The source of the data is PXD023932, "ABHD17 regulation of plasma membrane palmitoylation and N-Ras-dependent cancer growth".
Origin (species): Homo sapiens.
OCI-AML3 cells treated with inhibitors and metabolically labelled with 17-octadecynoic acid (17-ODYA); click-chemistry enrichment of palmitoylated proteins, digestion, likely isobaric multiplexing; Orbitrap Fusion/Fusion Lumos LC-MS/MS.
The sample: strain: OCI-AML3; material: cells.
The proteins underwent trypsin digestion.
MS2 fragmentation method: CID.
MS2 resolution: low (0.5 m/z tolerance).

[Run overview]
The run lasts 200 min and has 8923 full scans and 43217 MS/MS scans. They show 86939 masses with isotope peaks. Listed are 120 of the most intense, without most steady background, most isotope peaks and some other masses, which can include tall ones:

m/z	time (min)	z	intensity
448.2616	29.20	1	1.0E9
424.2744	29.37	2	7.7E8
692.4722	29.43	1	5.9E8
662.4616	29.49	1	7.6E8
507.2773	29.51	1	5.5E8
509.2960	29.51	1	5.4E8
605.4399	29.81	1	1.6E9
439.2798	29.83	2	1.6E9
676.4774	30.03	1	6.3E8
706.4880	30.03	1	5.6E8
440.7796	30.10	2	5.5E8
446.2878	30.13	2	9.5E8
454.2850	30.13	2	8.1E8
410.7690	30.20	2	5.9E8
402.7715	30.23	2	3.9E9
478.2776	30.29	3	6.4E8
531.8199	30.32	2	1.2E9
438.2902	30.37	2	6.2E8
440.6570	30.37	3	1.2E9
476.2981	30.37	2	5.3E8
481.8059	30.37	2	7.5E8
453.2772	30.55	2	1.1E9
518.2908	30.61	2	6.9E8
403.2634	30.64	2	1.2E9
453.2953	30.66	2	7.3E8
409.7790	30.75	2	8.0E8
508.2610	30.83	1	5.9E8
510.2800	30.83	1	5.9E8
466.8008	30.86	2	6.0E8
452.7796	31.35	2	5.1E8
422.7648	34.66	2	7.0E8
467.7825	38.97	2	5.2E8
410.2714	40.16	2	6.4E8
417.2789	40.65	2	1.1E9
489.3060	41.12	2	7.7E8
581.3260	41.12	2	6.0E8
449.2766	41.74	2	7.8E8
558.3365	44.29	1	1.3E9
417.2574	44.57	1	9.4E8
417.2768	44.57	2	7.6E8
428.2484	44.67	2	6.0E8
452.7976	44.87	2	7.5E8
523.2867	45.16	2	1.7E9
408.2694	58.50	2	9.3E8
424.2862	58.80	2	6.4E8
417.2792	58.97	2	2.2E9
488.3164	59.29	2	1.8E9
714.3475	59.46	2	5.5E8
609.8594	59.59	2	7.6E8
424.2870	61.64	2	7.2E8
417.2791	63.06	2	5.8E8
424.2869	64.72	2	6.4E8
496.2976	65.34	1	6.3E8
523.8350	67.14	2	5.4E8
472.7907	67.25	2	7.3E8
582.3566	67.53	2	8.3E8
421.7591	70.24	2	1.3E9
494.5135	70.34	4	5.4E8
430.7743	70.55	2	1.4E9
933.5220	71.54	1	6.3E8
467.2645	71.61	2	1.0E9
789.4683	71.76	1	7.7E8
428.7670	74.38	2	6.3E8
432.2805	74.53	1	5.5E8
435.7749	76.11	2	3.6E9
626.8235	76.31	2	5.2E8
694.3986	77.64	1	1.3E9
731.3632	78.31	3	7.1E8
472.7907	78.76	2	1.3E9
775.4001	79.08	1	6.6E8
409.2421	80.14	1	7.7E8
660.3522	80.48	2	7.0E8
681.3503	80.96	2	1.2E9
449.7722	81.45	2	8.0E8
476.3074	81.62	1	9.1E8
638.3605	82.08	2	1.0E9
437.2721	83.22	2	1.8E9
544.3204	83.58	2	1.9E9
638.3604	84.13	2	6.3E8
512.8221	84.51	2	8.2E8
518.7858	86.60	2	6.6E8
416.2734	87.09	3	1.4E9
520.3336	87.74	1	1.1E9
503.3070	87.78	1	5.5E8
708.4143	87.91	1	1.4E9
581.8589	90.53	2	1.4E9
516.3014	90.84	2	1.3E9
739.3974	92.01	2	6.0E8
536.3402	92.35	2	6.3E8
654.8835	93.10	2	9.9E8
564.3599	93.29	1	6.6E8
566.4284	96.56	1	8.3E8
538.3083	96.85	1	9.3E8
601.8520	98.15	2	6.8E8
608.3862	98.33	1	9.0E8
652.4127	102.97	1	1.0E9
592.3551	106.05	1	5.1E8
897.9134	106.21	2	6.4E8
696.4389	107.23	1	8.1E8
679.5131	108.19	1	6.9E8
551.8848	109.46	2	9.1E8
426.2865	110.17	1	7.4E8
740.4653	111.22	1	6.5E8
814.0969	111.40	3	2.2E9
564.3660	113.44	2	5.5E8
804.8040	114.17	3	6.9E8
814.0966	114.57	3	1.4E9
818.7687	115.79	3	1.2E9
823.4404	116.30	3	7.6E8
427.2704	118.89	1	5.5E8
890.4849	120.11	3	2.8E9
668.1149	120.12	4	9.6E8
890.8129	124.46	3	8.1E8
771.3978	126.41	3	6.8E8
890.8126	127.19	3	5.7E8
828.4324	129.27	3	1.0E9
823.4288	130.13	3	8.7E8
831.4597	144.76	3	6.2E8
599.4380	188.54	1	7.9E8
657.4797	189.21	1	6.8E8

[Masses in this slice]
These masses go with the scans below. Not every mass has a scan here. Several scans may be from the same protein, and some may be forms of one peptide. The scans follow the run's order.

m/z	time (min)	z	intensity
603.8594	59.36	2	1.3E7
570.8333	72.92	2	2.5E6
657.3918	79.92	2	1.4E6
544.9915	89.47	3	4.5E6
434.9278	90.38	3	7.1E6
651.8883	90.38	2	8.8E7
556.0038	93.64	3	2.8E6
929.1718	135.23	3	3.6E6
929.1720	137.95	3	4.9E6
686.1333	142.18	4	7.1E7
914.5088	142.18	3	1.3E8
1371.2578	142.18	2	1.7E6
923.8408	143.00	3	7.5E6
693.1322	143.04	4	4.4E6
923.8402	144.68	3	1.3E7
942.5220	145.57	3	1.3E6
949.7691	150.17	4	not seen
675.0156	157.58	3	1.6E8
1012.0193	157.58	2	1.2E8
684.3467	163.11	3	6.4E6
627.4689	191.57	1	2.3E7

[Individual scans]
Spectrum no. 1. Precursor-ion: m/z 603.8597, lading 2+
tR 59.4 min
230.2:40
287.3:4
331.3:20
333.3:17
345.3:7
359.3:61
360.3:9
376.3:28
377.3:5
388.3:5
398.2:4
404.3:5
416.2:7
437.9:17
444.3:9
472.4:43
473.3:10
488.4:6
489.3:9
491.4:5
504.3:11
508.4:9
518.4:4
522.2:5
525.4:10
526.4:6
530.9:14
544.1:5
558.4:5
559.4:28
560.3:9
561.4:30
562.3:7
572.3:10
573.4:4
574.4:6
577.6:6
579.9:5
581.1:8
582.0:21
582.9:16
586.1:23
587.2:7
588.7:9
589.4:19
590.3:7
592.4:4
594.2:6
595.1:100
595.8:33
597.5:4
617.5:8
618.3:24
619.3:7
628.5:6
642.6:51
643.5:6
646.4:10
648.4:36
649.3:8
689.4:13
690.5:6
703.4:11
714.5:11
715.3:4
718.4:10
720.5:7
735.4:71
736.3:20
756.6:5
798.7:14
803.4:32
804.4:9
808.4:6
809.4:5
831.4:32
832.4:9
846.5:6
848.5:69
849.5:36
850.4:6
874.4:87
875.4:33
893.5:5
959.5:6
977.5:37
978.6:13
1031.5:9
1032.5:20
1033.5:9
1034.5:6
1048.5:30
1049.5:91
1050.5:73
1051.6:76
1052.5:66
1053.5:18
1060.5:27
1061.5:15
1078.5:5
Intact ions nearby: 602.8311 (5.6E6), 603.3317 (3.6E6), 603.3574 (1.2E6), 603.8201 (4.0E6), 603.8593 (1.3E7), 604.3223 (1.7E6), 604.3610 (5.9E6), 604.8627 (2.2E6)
Peak annotations:
y1 +K[TMT6plex]: 376.3
y2 +Q: 504.3
y3 +G: 561.4
y4 +S: 648.4
y5 +S: 735.4
y6 +L: 848.5
b1 +[TMT6plex]-E: 359.3
b2 +L: 472.4
b3 +S: 559.4
b4 +S: 646.4
b5 +G: 703.4
b6 +Q: 831.4
y5-NH3: 718.4
b4-H2O: 628.5
a1: 331.3
a2: 444.3
parent-H2O++: 595.1
parent-NH3++: 595.8
b1 13C: 360.3
y1 13C: 377.3
b2 13C: 473.3
b3 13C: 560.3
y3 13C: 562.3
y4 13C: 649.3
y5 13C: 736.3
b6 13C: 832.4
y6 13C: 849.5
ID: [TMT6plex]-ELSSGQK[TMT6plex] (confidence 99%)

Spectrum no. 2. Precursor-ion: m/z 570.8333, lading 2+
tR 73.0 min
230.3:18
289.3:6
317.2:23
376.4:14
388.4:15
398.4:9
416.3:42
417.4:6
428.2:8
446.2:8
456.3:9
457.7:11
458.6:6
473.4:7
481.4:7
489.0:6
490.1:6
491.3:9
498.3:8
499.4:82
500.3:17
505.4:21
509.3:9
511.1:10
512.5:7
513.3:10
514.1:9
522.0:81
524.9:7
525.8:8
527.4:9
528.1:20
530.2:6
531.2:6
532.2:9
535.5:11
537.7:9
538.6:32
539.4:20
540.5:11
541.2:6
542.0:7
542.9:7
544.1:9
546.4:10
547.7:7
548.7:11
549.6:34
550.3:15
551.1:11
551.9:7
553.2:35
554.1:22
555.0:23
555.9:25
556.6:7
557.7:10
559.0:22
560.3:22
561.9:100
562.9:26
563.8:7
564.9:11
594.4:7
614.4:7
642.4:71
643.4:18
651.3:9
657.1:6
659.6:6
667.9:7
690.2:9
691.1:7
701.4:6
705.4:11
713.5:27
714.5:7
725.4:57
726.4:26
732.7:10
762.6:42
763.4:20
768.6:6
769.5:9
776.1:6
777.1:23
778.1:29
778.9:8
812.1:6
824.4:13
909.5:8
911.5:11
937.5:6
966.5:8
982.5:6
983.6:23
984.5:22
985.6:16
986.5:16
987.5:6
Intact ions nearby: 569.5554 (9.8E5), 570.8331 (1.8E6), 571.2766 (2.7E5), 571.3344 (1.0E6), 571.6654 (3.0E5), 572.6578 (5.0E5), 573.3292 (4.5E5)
Peak annotations:
y4: 428.2
y5 +A: 499.4
y7 +PE: 725.4
y8 +V: 824.4
b1 +[TMT6plex]-S: 317.2
b2 +V: 416.3
b3 +P: 513.3
b4 +E: 642.4
b5 +A: 713.5
b7 +PV: 909.5
b8 +G: 966.5
y5-H2O: 481.4
a1: 289.3
a2: 388.4
a4: 614.4
parent-H2O++: 561.9
b2 13C: 417.4
y5 13C: 500.3
b4 13C: 643.4
b5 13C: 714.5
y7 13C: 726.4
ID: [TMT6plex]-SVPEAPVGR (confidence 99%)

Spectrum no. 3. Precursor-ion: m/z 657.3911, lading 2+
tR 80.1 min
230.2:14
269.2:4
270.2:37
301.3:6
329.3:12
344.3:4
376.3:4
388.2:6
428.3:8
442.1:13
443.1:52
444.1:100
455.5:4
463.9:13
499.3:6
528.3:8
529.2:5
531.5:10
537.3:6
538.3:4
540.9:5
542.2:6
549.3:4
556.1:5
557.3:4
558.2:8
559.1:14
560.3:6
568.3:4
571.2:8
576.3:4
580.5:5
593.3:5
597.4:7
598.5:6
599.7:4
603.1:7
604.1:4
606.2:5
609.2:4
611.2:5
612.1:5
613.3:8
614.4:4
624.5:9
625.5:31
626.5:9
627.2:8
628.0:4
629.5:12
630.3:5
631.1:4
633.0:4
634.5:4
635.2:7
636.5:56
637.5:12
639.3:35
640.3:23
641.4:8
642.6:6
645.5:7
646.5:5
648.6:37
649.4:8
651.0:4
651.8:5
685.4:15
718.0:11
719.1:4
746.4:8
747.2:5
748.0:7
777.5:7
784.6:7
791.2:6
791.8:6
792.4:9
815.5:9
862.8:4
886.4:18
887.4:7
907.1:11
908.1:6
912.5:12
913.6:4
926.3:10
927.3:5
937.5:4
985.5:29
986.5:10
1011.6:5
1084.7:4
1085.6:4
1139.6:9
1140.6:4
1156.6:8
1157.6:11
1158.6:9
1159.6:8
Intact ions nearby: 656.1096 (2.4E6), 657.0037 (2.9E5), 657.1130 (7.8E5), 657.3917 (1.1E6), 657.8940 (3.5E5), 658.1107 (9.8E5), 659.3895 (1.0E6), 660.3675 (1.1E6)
Peak annotations:
y5: 629.5
y7 +GE: 815.5
y8 +A: 886.4
y8++: 444.1
y9 +V: 985.5
b1 +[TMT6plex]-V: 329.3
b2 +V: 428.3
b3 +A: 499.3
b5 +GE: 685.4
b6 +V: 784.6
b7 +Q: 912.5
b8 +V: 1011.6
b9 +Q: 1139.6
a1: 301.3
a4: 528.3
parent-H2O++: 648.6
y5 13C: 630.3
y8 13C: 887.4
b7 13C: 913.6
y9 13C: 986.5
b9 13C: 1140.6
ID: [TMT6plex]-VVAGEVQVQR (confidence 99%)

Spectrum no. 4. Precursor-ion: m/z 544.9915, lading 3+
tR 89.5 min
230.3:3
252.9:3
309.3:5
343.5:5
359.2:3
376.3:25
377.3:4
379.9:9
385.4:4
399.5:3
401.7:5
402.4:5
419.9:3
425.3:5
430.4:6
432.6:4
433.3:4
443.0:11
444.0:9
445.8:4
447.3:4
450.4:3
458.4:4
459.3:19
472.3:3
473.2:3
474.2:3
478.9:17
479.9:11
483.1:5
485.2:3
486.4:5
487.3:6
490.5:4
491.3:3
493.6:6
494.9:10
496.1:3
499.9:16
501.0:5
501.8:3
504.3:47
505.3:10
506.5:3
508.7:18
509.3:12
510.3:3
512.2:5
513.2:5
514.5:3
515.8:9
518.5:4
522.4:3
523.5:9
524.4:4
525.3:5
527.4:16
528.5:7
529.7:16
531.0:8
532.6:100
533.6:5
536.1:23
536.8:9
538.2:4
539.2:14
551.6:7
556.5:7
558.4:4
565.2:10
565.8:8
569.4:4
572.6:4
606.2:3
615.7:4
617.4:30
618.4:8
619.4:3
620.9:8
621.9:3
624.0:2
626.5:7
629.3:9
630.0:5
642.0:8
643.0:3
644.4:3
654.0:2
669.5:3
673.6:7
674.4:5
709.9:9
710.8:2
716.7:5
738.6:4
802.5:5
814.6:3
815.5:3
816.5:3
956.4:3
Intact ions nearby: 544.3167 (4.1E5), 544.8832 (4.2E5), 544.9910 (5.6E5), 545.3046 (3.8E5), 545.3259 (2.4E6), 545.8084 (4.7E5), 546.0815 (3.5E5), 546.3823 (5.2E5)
Peak annotations:
y1 +K[TMT6plex]: 376.3
y2 +Q: 504.3
y3 +L: 617.4
b3 +SLK[TMT6plex]: 558.4
b5 +DE: 802.5
b6++ +D: 459.3
b7++ +V: 508.7
b8++ +L: 565.2
b9++ +Q: 629.3
b7-H2O++: 499.9
parent-H2O+++: 539.2
y1 13C: 377.3
y2 13C: 505.3
y3 13C: 618.4
ID: SLK[TMT6plex]DEDVLQK[TMT6plex] (confidence 99%)

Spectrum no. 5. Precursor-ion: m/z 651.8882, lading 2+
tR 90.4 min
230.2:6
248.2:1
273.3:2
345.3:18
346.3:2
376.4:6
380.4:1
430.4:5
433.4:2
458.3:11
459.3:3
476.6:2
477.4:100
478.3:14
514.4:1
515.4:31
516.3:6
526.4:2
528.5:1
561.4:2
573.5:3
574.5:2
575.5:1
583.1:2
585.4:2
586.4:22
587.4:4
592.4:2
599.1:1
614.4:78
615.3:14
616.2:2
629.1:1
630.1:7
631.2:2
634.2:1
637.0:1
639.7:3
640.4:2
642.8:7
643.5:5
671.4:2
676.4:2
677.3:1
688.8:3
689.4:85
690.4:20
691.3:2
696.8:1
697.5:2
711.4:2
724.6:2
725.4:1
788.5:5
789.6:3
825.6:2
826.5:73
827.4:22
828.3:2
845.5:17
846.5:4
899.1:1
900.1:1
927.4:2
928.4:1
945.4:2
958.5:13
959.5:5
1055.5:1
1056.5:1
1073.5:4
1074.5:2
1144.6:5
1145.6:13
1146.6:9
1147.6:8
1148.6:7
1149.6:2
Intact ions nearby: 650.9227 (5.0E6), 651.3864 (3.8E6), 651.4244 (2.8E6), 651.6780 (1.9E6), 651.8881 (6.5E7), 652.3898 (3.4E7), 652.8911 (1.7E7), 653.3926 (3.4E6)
Peak annotations:
y1 +K[TMT6plex]: 376.4
y2 +T: 477.4
y3 +D: 592.4
y4 +P: 689.4
y5 +V: 788.5
y6 +G: 845.5
y7 +L: 958.5
b1 +[TMT6plex]-D: 345.3
b2 +L: 458.3
b3 +G: 515.4
b4 +V: 614.4
b6 +PD: 826.5
a2: 430.4
a4: 586.4
y2 13C: 478.3
b3 13C: 516.3
b4 13C: 615.3
y4 13C: 690.4
y5 13C: 789.6
b6 13C: 827.4
y6 13C: 846.5
y7 13C: 959.5
ID: [TMT6plex]-DLGVPDTK[TMT6plex] (confidence 99%)

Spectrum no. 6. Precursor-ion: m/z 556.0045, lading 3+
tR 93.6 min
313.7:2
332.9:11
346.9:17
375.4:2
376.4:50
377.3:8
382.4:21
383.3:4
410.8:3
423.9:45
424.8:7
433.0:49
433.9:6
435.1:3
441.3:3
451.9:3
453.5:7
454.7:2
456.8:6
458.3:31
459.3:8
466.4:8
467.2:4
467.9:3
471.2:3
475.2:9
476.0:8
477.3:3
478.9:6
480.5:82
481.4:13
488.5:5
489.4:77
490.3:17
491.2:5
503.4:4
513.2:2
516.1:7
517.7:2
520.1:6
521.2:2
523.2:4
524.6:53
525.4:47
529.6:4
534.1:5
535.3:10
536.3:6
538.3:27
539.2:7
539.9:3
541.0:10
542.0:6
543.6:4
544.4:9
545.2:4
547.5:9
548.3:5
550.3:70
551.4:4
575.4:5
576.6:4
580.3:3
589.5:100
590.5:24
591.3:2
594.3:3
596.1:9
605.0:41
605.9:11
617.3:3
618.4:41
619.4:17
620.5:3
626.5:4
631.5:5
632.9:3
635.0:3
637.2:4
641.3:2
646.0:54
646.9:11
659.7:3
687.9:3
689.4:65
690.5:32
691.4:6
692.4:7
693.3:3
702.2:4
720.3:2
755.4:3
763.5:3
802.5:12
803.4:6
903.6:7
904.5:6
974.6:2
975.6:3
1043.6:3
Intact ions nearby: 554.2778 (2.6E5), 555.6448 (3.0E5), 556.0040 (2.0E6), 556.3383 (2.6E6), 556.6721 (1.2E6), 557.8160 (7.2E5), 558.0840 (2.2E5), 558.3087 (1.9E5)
Peak annotations:
y1 +K[TMT6plex]: 376.4
y3 +EI: 618.4
y4 +A: 689.4
y5 +I: 802.5
y6 +T: 903.6
y7 +A: 974.6
y9++ +PH: 605.0
b2 +[TMT6plex]-VE: 458.3
b4 +PH: 692.4
b4++: 346.9
b5 +A: 763.5
b5++: 382.4
b6++ +T: 433.0
b8++ +IA: 524.6
b9++ +E: 589.5
b10++ +I: 646.0
y8-H2O++: 547.5
y9-H2O++: 596.1
b3-NH3: 538.3
b6-H2O++: 423.9
b7-H2O++: 480.5
y2 or b7++: 489.4
parent-H2O+++: 550.3
y1 13C: 377.3
b2 13C: 459.3
b3-NH3 13C: 539.2
y3 13C: 619.4
y4 13C: 690.5
b4 13C: 693.3
y5 13C: 803.4
ID: [TMT6plex]-VEPHATIAEIK[TMT6plex] (confidence 99%)

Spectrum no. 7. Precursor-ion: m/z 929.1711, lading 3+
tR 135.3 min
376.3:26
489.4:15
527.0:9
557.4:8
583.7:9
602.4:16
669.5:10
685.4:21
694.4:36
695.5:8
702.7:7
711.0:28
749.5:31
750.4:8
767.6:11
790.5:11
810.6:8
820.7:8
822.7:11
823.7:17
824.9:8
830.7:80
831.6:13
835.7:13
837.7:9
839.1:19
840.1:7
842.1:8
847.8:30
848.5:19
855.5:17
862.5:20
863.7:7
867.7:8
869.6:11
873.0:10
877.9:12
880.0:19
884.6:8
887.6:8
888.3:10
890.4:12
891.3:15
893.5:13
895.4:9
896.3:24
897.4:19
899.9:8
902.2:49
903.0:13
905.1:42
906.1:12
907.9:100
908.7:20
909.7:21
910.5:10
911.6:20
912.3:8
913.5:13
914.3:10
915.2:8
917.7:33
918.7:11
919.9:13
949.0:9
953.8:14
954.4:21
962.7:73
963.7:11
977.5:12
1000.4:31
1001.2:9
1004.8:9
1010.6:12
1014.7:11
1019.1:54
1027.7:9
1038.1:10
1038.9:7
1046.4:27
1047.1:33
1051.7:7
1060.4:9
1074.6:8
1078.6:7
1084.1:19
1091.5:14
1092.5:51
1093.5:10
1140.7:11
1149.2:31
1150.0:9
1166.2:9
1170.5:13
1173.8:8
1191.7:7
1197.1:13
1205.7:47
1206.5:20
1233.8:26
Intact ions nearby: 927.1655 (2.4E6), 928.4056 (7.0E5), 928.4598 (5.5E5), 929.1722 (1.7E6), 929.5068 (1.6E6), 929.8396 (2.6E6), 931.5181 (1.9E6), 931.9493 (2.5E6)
Peak annotations:
y1 +K[TMT6plex]: 376.3
y2 +I: 489.4
y3 +L: 602.4
y4 +M[Oxidation]: 749.5
y5 +I: 862.5
y6 +D: 977.5
y7 +N: 1091.5
y12++: 810.6
y13++ +N: 867.7
y16++ +PNF: 1046.4
b3 +[TMT6plex]-IIT: 557.4
b4 +H: 694.4
b7++ +PNF: 527.0
b10++ +NGN: 669.5
b12++ +T[Formyl]L: 790.5
b13++ +D: 847.8
b14++ +N: 905.1
b15++ +D: 962.7
b16++ +I: 1019.1
b17++ +M[Oxidation]: 1092.5
b18++ +L: 1149.2
b19++ +I: 1205.7
b6-H2O: 887.6
b4 13C: 695.5
y4 13C: 750.4
y5 13C: 863.7
ID: [TMT6plex]-IITHPNFNGNT[Formyl]LDNDIM[Oxidation]LIK[TMT6plex] (confidence 85%)

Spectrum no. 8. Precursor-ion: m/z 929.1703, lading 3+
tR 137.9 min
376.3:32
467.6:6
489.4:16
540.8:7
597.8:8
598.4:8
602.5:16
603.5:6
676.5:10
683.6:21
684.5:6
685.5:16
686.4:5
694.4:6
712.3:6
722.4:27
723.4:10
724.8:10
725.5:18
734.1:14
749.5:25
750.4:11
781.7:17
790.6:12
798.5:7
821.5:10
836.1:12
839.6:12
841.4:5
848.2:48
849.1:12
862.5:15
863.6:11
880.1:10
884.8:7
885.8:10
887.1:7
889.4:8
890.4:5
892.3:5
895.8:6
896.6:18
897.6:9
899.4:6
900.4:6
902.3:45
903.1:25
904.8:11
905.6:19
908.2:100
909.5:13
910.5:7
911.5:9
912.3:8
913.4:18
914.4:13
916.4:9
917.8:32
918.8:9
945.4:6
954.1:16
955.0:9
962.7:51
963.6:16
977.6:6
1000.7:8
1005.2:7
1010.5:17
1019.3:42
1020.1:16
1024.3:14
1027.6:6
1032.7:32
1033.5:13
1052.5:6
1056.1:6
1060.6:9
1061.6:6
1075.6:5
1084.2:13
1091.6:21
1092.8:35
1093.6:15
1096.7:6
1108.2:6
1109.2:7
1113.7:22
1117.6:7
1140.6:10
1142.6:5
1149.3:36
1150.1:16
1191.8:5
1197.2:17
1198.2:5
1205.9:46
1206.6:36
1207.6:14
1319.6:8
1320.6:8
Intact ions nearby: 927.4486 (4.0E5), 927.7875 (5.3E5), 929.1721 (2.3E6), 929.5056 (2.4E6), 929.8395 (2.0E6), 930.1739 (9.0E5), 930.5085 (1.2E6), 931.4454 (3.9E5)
Same precursor as scan 7, but 3 min later. A modification may sit on another residue here, which would move the fragments between the two sites. The peaks in common include that scan's b18++, b19++, y1, y3, y4, y5, y6 and y7.
Peak annotations:
y1 +K[TMT6plex]: 376.3
y3 +LI: 602.5
y4 +M[Oxidation]: 749.5
y5 +I: 862.5
y6 +D: 977.6
y7 +N: 1091.6
y8 +D: 1206.6
y9 +L: 1319.6
y16++: 1032.7
b4: 722.4
b7++ +PNF: 540.8
b8++ +N: 597.8
b10++ +GN: 683.6
b11++ +T: 734.1
b12++ +L: 790.6
b13++ +D: 848.2
b15++ +ND: 962.7
b16++ +I: 1019.3
b17++ +M[Oxidation]: 1092.8
b18++ +L: 1149.3
b19++ +I: 1205.9
a4: 694.4
y2 or y6++: 489.4
y3 13C: 603.5
b4 13C: 723.4
y4 13C: 750.4
y5 13C: 863.6
y8 13C: 1207.6
y9 13C: 1320.6
ID: [TMT6plex]-IIT[Formyl]HPNFNGNTLDNDIM[Oxidation]LIK[TMT6plex] (confidence 70%) or [TMT6plex]-IITHPNFNGNT[Formyl]LDNDIM[Oxidation]LIK[TMT6plex] (confidence 5%)
These differ only in where the modification sits.

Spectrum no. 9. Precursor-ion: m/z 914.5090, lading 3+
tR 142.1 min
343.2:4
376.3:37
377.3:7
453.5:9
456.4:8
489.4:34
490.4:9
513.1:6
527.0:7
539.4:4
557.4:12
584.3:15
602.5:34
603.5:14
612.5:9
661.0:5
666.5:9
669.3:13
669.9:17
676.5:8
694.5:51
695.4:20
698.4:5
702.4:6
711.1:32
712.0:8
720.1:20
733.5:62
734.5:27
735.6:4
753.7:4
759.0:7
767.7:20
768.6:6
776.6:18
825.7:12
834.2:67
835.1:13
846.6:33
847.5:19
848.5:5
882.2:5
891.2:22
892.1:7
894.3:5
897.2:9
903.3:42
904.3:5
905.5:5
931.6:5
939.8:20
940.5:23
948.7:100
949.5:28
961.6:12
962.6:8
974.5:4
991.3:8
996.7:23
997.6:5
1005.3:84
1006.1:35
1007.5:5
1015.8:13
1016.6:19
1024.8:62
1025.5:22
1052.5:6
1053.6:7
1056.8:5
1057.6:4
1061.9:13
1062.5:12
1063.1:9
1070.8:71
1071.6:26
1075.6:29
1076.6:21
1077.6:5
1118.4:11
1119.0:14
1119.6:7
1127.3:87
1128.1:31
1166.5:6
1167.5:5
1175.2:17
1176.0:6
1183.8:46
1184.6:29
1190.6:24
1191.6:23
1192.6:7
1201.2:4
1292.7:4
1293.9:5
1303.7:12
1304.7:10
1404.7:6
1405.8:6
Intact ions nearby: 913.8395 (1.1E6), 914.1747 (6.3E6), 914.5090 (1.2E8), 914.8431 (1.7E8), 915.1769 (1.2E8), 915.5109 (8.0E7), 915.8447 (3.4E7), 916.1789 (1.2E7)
Relative to scan 7, this peptide measures about 43.99 Da lighter. Recurring here: that scan's b3, b4, b7++, b10++, y1, y2 and y3. Moved by the same mass, divided by the ion's charge: scan 7's b17++ to 1070.8, b18++ to 1127.3, b19++ to 1183.8, y16++ to 1024.8.
Peak annotations:
y1 +K[TMT6plex]: 376.3
y2 +I: 489.4
y3 +L: 602.5
y4 +M: 733.5
y5 +I: 846.6
y6 +D: 961.6
y7 +N: 1075.6
y8 +D: 1190.6
y9 +L: 1303.7
y10 +T: 1404.7
y16++: 1024.8
b1 +[TMT6plex]-I: 343.2
b2 +I: 456.4
b3 +T: 557.4
b4 +H: 694.5
b6++ +PN: 453.5
b7 +F: 1052.5
b7++: 527.0
b9++ +NG: 612.5
b10++ +N: 669.3
b11++ +T: 720.1
b12++ +L: 776.6
b13++ +D: 834.2
b14++ +N: 891.2
b15++ +D: 948.7
b16++ +I: 1005.3
b17++ +M: 1070.8
b18++ +L: 1127.3
b19++ +I: 1183.8
b3-H2O: 539.4
b4-H2O: 676.5
b11-H2O++: 711.1
b12-H2O++: 767.7
a4: 666.5
y1 13C: 377.3
y2 13C: 490.4
y3 13C: 603.5
b4 13C: 695.4
y4 13C: 734.5
y5 13C: 847.5
y6 13C: 962.6
y7 13C: 1076.6
y8 13C: 1191.6
y9 13C: 1304.7
y10 13C: 1405.8
ID: [TMT6plex]-IITHPNFNGNTLDNDIMLIK[TMT6plex] (confidence 99%)

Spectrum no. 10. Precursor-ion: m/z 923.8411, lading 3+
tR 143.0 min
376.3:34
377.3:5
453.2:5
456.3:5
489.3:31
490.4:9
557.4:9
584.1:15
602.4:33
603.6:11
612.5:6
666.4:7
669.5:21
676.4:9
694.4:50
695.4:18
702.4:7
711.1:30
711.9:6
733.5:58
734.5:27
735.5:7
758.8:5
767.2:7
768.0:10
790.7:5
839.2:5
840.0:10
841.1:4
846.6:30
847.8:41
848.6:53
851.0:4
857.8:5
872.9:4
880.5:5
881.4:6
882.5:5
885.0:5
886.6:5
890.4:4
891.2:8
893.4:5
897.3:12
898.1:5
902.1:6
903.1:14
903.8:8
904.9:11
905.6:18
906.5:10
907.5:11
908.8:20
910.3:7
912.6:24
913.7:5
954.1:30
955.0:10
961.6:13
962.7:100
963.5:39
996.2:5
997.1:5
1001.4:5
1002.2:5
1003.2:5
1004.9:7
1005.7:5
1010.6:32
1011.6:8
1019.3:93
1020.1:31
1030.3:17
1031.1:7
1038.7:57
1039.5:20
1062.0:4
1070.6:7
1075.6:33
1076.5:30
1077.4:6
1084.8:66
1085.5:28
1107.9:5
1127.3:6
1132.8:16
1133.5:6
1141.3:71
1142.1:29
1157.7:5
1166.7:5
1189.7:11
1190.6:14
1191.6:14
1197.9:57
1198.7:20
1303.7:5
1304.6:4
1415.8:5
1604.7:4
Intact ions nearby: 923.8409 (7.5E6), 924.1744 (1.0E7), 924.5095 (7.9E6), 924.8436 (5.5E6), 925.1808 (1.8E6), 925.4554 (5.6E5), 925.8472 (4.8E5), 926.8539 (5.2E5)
Relative to scan 7, this peptide measures about 15.99 Da lighter. Recurring here: scan 7's b10++, b13++, b14++, b15++, b16++, y1, y2 and y3. Shifted by that mass, divided by the ion's charge: that scan's b17++ to 1084.8, b18++ to 1141.3, b19++ to 1197.9, y4 to 733.5, y5 to 846.6.
Peak annotations:
y1 +K[TMT6plex]: 376.3
y2 +I: 489.3
y3 +L: 602.4
y4 +M: 733.5
y5 +I: 846.6
y6 +D: 961.6
y7 +N: 1075.6
y8 +D: 1190.6
y9 +L: 1303.7
y16++: 1038.7
y18++ +TH: 1157.7
b2 +[TMT6plex]-II: 456.3
b3 +T: 557.4
b4 +H: 694.4
b6 +PN: 905.6
b8 +FN: 1166.7
b8++: 584.1
b9++ +G: 612.5
b10++ +N: 669.5
b13++ +T[Formyl]LD: 847.8
b14++ +N: 904.9
b15++ +D: 962.7
b16++ +I: 1019.3
b17++ +M: 1084.8
b18++ +L: 1141.3
b19++ +I: 1197.9
y10-NH3: 1415.8
b4-H2O: 676.4
a4: 666.4
y1 13C: 377.3
y2 13C: 490.4
y3 13C: 603.6
b4 13C: 695.4
y4 13C: 734.5
b6 13C: 906.5
y9 13C: 1304.6
ID: [TMT6plex]-IITHPNFNGNT[Formyl]LDNDIMLIK[TMT6plex] (confidence 90%)

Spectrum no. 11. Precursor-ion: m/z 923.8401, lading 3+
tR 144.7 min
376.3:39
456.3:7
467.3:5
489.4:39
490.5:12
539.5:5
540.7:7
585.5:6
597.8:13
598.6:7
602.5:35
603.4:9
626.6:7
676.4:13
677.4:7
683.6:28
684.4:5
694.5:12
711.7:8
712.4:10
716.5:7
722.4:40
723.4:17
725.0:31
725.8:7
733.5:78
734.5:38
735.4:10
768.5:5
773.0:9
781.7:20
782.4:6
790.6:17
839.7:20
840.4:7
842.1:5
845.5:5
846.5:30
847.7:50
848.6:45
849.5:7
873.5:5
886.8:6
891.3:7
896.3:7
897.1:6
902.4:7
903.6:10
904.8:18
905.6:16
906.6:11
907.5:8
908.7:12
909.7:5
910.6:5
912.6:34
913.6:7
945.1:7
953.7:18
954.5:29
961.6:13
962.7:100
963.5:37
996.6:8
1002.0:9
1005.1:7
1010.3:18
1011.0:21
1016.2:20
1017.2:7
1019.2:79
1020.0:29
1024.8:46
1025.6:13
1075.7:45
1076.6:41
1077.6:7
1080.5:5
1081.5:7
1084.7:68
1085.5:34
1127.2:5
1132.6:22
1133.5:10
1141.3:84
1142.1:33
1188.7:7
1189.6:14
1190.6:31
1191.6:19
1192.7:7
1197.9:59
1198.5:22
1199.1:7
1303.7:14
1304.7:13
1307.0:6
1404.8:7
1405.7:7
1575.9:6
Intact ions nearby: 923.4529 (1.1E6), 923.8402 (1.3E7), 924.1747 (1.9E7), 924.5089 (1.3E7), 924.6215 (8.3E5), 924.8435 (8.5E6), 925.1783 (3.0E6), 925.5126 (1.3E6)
The same precursor as scan 10, but 2 min later. A modification may sit on another residue here, which would move the fragments between the two sites. The peaks in common include scan 10's y2, y3, y4, y5, y6, y7, y8 and y9.
Peak annotations:
y1 +K[TMT6plex]: 376.3
y2 +I: 489.4
y3 +L: 602.5
y4 +M: 733.5
y5 +I: 846.5
y6 +D: 961.6
y7 +N: 1075.7
y8 +D: 1190.6
y9 +L: 1303.7
y10 +T: 1404.8
y12 +GN: 1575.9
y13++ +N: 845.5
y16++ +PNF: 1024.8
b2 +[TMT6plex]-II: 456.3
b4 +T[Formyl]H: 722.4
b6++ +PN: 467.3
b7 +F: 1080.5
b8++ +N: 597.8
b10++ +GN: 683.6
b12++ +TL: 790.6
b13++ +D: 847.7
b15++ +ND: 962.7
b16++ +I: 1019.2
b17++ +M: 1084.7
b18++ +L: 1141.3
b19++ +I: 1197.9
y4-NH3: 716.5
b11-H2O++: 725.0
b19-H2O++: 1188.7
y2 13C: 490.5
y3 13C: 603.4
b4 13C: 723.4
y4 13C: 734.5
y8 13C: 1191.6
y9 13C: 1304.7
y10 13C: 1405.7
ID: [TMT6plex]-IIT[Formyl]HPNFNGNTLDNDIMLIK[TMT6plex] (confidence 75%)

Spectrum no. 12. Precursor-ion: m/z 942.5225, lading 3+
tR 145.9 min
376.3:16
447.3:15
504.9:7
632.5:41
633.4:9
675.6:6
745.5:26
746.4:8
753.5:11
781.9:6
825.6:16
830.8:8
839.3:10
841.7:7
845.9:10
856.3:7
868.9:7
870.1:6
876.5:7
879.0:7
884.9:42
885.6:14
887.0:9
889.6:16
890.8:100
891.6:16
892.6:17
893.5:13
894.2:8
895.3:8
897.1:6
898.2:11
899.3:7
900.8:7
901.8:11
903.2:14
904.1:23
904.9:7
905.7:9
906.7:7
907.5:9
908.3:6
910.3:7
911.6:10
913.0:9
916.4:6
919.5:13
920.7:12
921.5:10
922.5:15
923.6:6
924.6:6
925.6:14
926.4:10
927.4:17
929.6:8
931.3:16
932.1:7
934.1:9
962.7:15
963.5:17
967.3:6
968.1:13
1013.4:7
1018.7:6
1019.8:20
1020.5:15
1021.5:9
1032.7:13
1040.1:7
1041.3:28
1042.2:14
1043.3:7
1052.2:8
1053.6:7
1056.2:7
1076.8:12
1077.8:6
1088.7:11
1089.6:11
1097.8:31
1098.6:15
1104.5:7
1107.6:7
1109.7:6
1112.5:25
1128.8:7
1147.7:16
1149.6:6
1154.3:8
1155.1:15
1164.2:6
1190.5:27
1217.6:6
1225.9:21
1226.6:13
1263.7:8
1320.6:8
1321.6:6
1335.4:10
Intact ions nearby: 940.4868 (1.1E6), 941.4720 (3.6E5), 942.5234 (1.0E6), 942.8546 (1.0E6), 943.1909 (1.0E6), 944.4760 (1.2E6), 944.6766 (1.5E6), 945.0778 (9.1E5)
Peak annotations:
y1 +K[TMT6plex]: 376.3
y2 +A: 447.3
y5 +INA: 745.5
y6 +F: 892.6
y7 +Q: 1020.5
y19++: 1164.2
b11++: 753.5
b16++: 1041.3
b17++ +I: 1097.8
b20++ +NAA: 1225.9
b6-NH3: 919.5
b17-H2O++: 1088.7
y9 or b9: 1263.7
y5 13C: 746.4
y7 13C: 1021.5
ID: [TMT6plex]-RLGEHNIDVLEGNEQFINAAK[TMT6plex] (confidence 90%)

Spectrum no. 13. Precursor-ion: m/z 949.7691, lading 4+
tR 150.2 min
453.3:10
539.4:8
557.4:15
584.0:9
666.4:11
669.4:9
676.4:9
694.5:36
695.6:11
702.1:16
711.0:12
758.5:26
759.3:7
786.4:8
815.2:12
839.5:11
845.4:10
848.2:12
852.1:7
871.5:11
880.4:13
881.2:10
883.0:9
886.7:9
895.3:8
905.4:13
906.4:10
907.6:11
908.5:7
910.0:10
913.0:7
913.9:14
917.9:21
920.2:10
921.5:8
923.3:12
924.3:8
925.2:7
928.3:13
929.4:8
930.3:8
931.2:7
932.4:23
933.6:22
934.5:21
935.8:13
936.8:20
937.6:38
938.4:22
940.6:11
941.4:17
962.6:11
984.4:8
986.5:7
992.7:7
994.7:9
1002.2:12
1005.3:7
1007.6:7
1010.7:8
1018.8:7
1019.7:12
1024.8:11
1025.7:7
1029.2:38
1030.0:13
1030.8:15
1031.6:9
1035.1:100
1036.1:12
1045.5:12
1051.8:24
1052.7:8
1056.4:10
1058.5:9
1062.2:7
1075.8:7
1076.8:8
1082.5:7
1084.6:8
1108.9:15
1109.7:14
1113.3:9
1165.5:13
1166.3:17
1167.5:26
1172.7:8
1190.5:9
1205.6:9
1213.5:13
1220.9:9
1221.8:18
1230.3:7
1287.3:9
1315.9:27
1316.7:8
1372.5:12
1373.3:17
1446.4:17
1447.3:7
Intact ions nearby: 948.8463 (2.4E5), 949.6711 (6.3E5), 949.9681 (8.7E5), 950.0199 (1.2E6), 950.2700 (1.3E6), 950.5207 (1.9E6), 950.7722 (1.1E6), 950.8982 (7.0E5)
Compared with scan 10, the neutral mass is about 1026.55 Da heavier. Recurring here: scan 10's b3, b4, b8++, b10++, b13++, b15++ and b17++.
Peak annotations:
y7: 758.5
y8 +S: 845.4
y9 +S: 932.4
y10 +L: 1045.5
y16++: 994.7
y17++ +N: 1051.8
y20++ +T[Formyl]LD: 1230.3
y21++ +N: 1287.3
y22++ +G: 1315.9
y24++ +FN: 1446.4
y26+++ +PN: 1035.1
b3 +[TMT6plex]-IIT: 557.4
b4 +H: 694.5
b6++ +PN: 453.3
b8++ +FN: 584.0
b10++ +GN: 669.4
b13++ +T[Formyl]LD: 848.2
b15++ +ND: 962.6
b17++ +IM: 1084.6
b3-H2O: 539.4
b4-H2O: 676.4
b9-H2O: 1205.6
y26-H2O+++ or y26-NH3+++: 1029.2
b4 13C: 695.6
y7 13C: 759.3
ID: [TMT6plex]-IITHPNFNGNT[Formyl]LDNDIMLIK[TMT6plex]LSSPATLNSR (confidence 85%)

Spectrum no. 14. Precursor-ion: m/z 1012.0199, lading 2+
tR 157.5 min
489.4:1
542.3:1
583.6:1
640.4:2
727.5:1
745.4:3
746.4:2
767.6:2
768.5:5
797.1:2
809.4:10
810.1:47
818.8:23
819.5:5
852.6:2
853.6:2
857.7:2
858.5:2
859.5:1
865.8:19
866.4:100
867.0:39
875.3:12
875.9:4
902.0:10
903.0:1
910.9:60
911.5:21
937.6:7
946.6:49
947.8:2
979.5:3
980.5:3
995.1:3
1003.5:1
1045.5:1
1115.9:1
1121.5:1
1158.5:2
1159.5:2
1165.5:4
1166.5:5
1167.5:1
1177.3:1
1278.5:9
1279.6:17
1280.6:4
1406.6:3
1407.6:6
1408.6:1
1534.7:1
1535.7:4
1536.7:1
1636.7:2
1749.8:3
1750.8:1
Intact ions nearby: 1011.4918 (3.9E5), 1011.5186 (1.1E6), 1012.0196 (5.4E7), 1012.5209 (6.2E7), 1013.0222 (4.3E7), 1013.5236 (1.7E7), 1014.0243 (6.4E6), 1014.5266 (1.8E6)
Peak annotations:
y7: 745.4
b6: 979.5
b7 +W: 1165.5
b8 +I: 1278.5
b9 +Q: 1406.6
y7 13C: 746.4
ID: [TMT6plex]-VC[Carbamidomethyl]NYVNWIQQTIAAN (confidence 90%)

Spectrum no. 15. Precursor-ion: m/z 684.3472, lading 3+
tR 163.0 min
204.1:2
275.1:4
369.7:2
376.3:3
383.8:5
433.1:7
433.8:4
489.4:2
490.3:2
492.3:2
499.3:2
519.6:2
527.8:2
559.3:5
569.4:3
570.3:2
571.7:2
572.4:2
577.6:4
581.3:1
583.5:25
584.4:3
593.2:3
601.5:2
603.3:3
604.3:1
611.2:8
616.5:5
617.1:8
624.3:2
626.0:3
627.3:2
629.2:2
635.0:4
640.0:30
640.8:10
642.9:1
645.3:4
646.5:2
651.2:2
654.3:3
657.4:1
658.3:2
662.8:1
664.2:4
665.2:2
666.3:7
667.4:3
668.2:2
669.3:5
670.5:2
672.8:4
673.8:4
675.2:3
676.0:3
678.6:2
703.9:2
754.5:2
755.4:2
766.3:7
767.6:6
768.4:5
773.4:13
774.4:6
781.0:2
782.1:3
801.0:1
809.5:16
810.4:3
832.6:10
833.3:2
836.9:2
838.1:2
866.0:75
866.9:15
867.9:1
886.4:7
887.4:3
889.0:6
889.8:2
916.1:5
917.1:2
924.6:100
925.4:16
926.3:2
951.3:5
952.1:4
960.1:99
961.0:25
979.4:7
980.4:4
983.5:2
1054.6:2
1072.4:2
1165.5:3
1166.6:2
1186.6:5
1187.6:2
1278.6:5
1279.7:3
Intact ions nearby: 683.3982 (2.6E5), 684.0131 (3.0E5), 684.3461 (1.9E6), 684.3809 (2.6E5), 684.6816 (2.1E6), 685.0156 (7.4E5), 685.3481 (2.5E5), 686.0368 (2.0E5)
Peak annotations:
y3 +AAN: 275.1
y6 +QT[Formyl]I: 645.3
y7 +Q: 773.4
y8 +I: 886.4
y9 +W: 1072.4
y10 +N: 1186.6
b3 +[TMT6plex]-VC[Carbamidomethyl]N: 603.3
b4 +Y: 766.3
b6 +VN: 979.4
b7 +W: 1165.5
b7++: 583.5
b8 +I: 1278.6
b8++: 640.0
b11++ +QQT[Formyl]: 832.6
b12++ +I: 889.0
b13++ +A: 924.6
b14++ +A: 960.1
b3 13C: 604.3
y7 13C: 774.4
y8 13C: 887.4
b6 13C: 980.4
b7 13C: 1166.6
y10 13C: 1187.6
b8 13C: 1279.7
ID: [TMT6plex]-VC[Carbamidomethyl]NYVNWIQQT[Formyl]IAAN (confidence 40%)

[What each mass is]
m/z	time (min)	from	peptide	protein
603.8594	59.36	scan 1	[TMT6plex]-ELSSGQK[TMT6plex]	UNC13D
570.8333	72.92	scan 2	[TMT6plex]-SVPEAPVGR	IGSF8
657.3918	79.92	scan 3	[TMT6plex]-VVAGEVQVQR	IGSF8
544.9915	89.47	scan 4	SLK[TMT6plex]DEDVLQK[TMT6plex]	TECR
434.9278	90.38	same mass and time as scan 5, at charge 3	[TMT6plex]-DLGVPDTK[TMT6plex]	SLC16A3
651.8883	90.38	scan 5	[TMT6plex]-DLGVPDTK[TMT6plex]	SLC16A3
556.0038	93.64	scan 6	[TMT6plex]-VEPHATIAEIK[TMT6plex]	TECR
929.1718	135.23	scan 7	[TMT6plex]-IITHPNFNGNT[Formyl]LDNDIM[Oxidation]LIK[TMT6plex]	Trypsin (P00761) of Sus scrofa, a contaminant
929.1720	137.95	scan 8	[TMT6plex]-IIT[Formyl]HPNFNGNTLDNDIM[Oxidation]LIK[TMT6plex] (uncertain)	Trypsin (P00761) of Sus scrofa, a contaminant, if the peptide is right
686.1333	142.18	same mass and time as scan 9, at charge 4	[TMT6plex]-IITHPNFNGNTLDNDIMLIK[TMT6plex]	Trypsin (P00761) of Sus scrofa, a contaminant
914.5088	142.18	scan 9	[TMT6plex]-IITHPNFNGNTLDNDIMLIK[TMT6plex]	Trypsin (P00761) of Sus scrofa, a contaminant
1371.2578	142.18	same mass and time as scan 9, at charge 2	[TMT6plex]-IITHPNFNGNTLDNDIMLIK[TMT6plex]	Trypsin (P00761) of Sus scrofa, a contaminant
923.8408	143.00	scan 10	[TMT6plex]-IITHPNFNGNT[Formyl]LDNDIMLIK[TMT6plex]	Trypsin (P00761) of Sus scrofa, a contaminant
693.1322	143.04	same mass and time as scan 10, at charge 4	[TMT6plex]-IITHPNFNGNT[Formyl]LDNDIMLIK[TMT6plex]	Trypsin (P00761) of Sus scrofa, a contaminant
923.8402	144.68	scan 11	[TMT6plex]-IIT[Formyl]HPNFNGNTLDNDIMLIK[TMT6plex] (uncertain)	Trypsin (P00761) of Sus scrofa, a contaminant, if the peptide is right
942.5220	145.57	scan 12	[TMT6plex]-RLGEHNIDVLEGNEQFINAAK[TMT6plex]	Trypsin (P00761) of Sus scrofa, a contaminant
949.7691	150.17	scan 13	[TMT6plex]-IITHPNFNGNT[Formyl]LDNDIMLIK[TMT6plex]LSSPATLNSR	Trypsin (P00761) of Sus scrofa, a contaminant
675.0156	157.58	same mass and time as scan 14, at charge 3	[TMT6plex]-VC[Carbamidomethyl]NYVNWIQQTIAAN	Trypsin (P00761) of Sus scrofa, a contaminant
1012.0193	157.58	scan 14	[TMT6plex]-VC[Carbamidomethyl]NYVNWIQQTIAAN	Trypsin (P00761) of Sus scrofa, a contaminant
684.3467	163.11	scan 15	[TMT6plex]-VC[Carbamidomethyl]NYVNWIQQT[Formyl]IAAN (only a guess)	Trypsin (P00761) of Sus scrofa, a contaminant, if the peptide is right
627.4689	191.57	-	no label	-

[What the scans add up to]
- Scans 2 and 3: 2 peptides of Immunoglobulin superfamily member 8 (IGSF8, Q969P0). These scans cover residues 95-104 and 205-213 of its 613 residues.
- Scans 4 and 6: 2 peptides of Very-long-chain enoyl-CoA reductase (TECR, Q9NZ01). These scans cover residues 23-33 and 58-67 of its 308 residues.
- Scans 7, 9, 10, 12, 13 and 14: 4 peptides of Trypsin (P00761, Sus scrofa), a common contaminant. These scans cover residues 57-107 and 217-231 of its 231 residues. Scans 8, 11 and 15 may belong here too.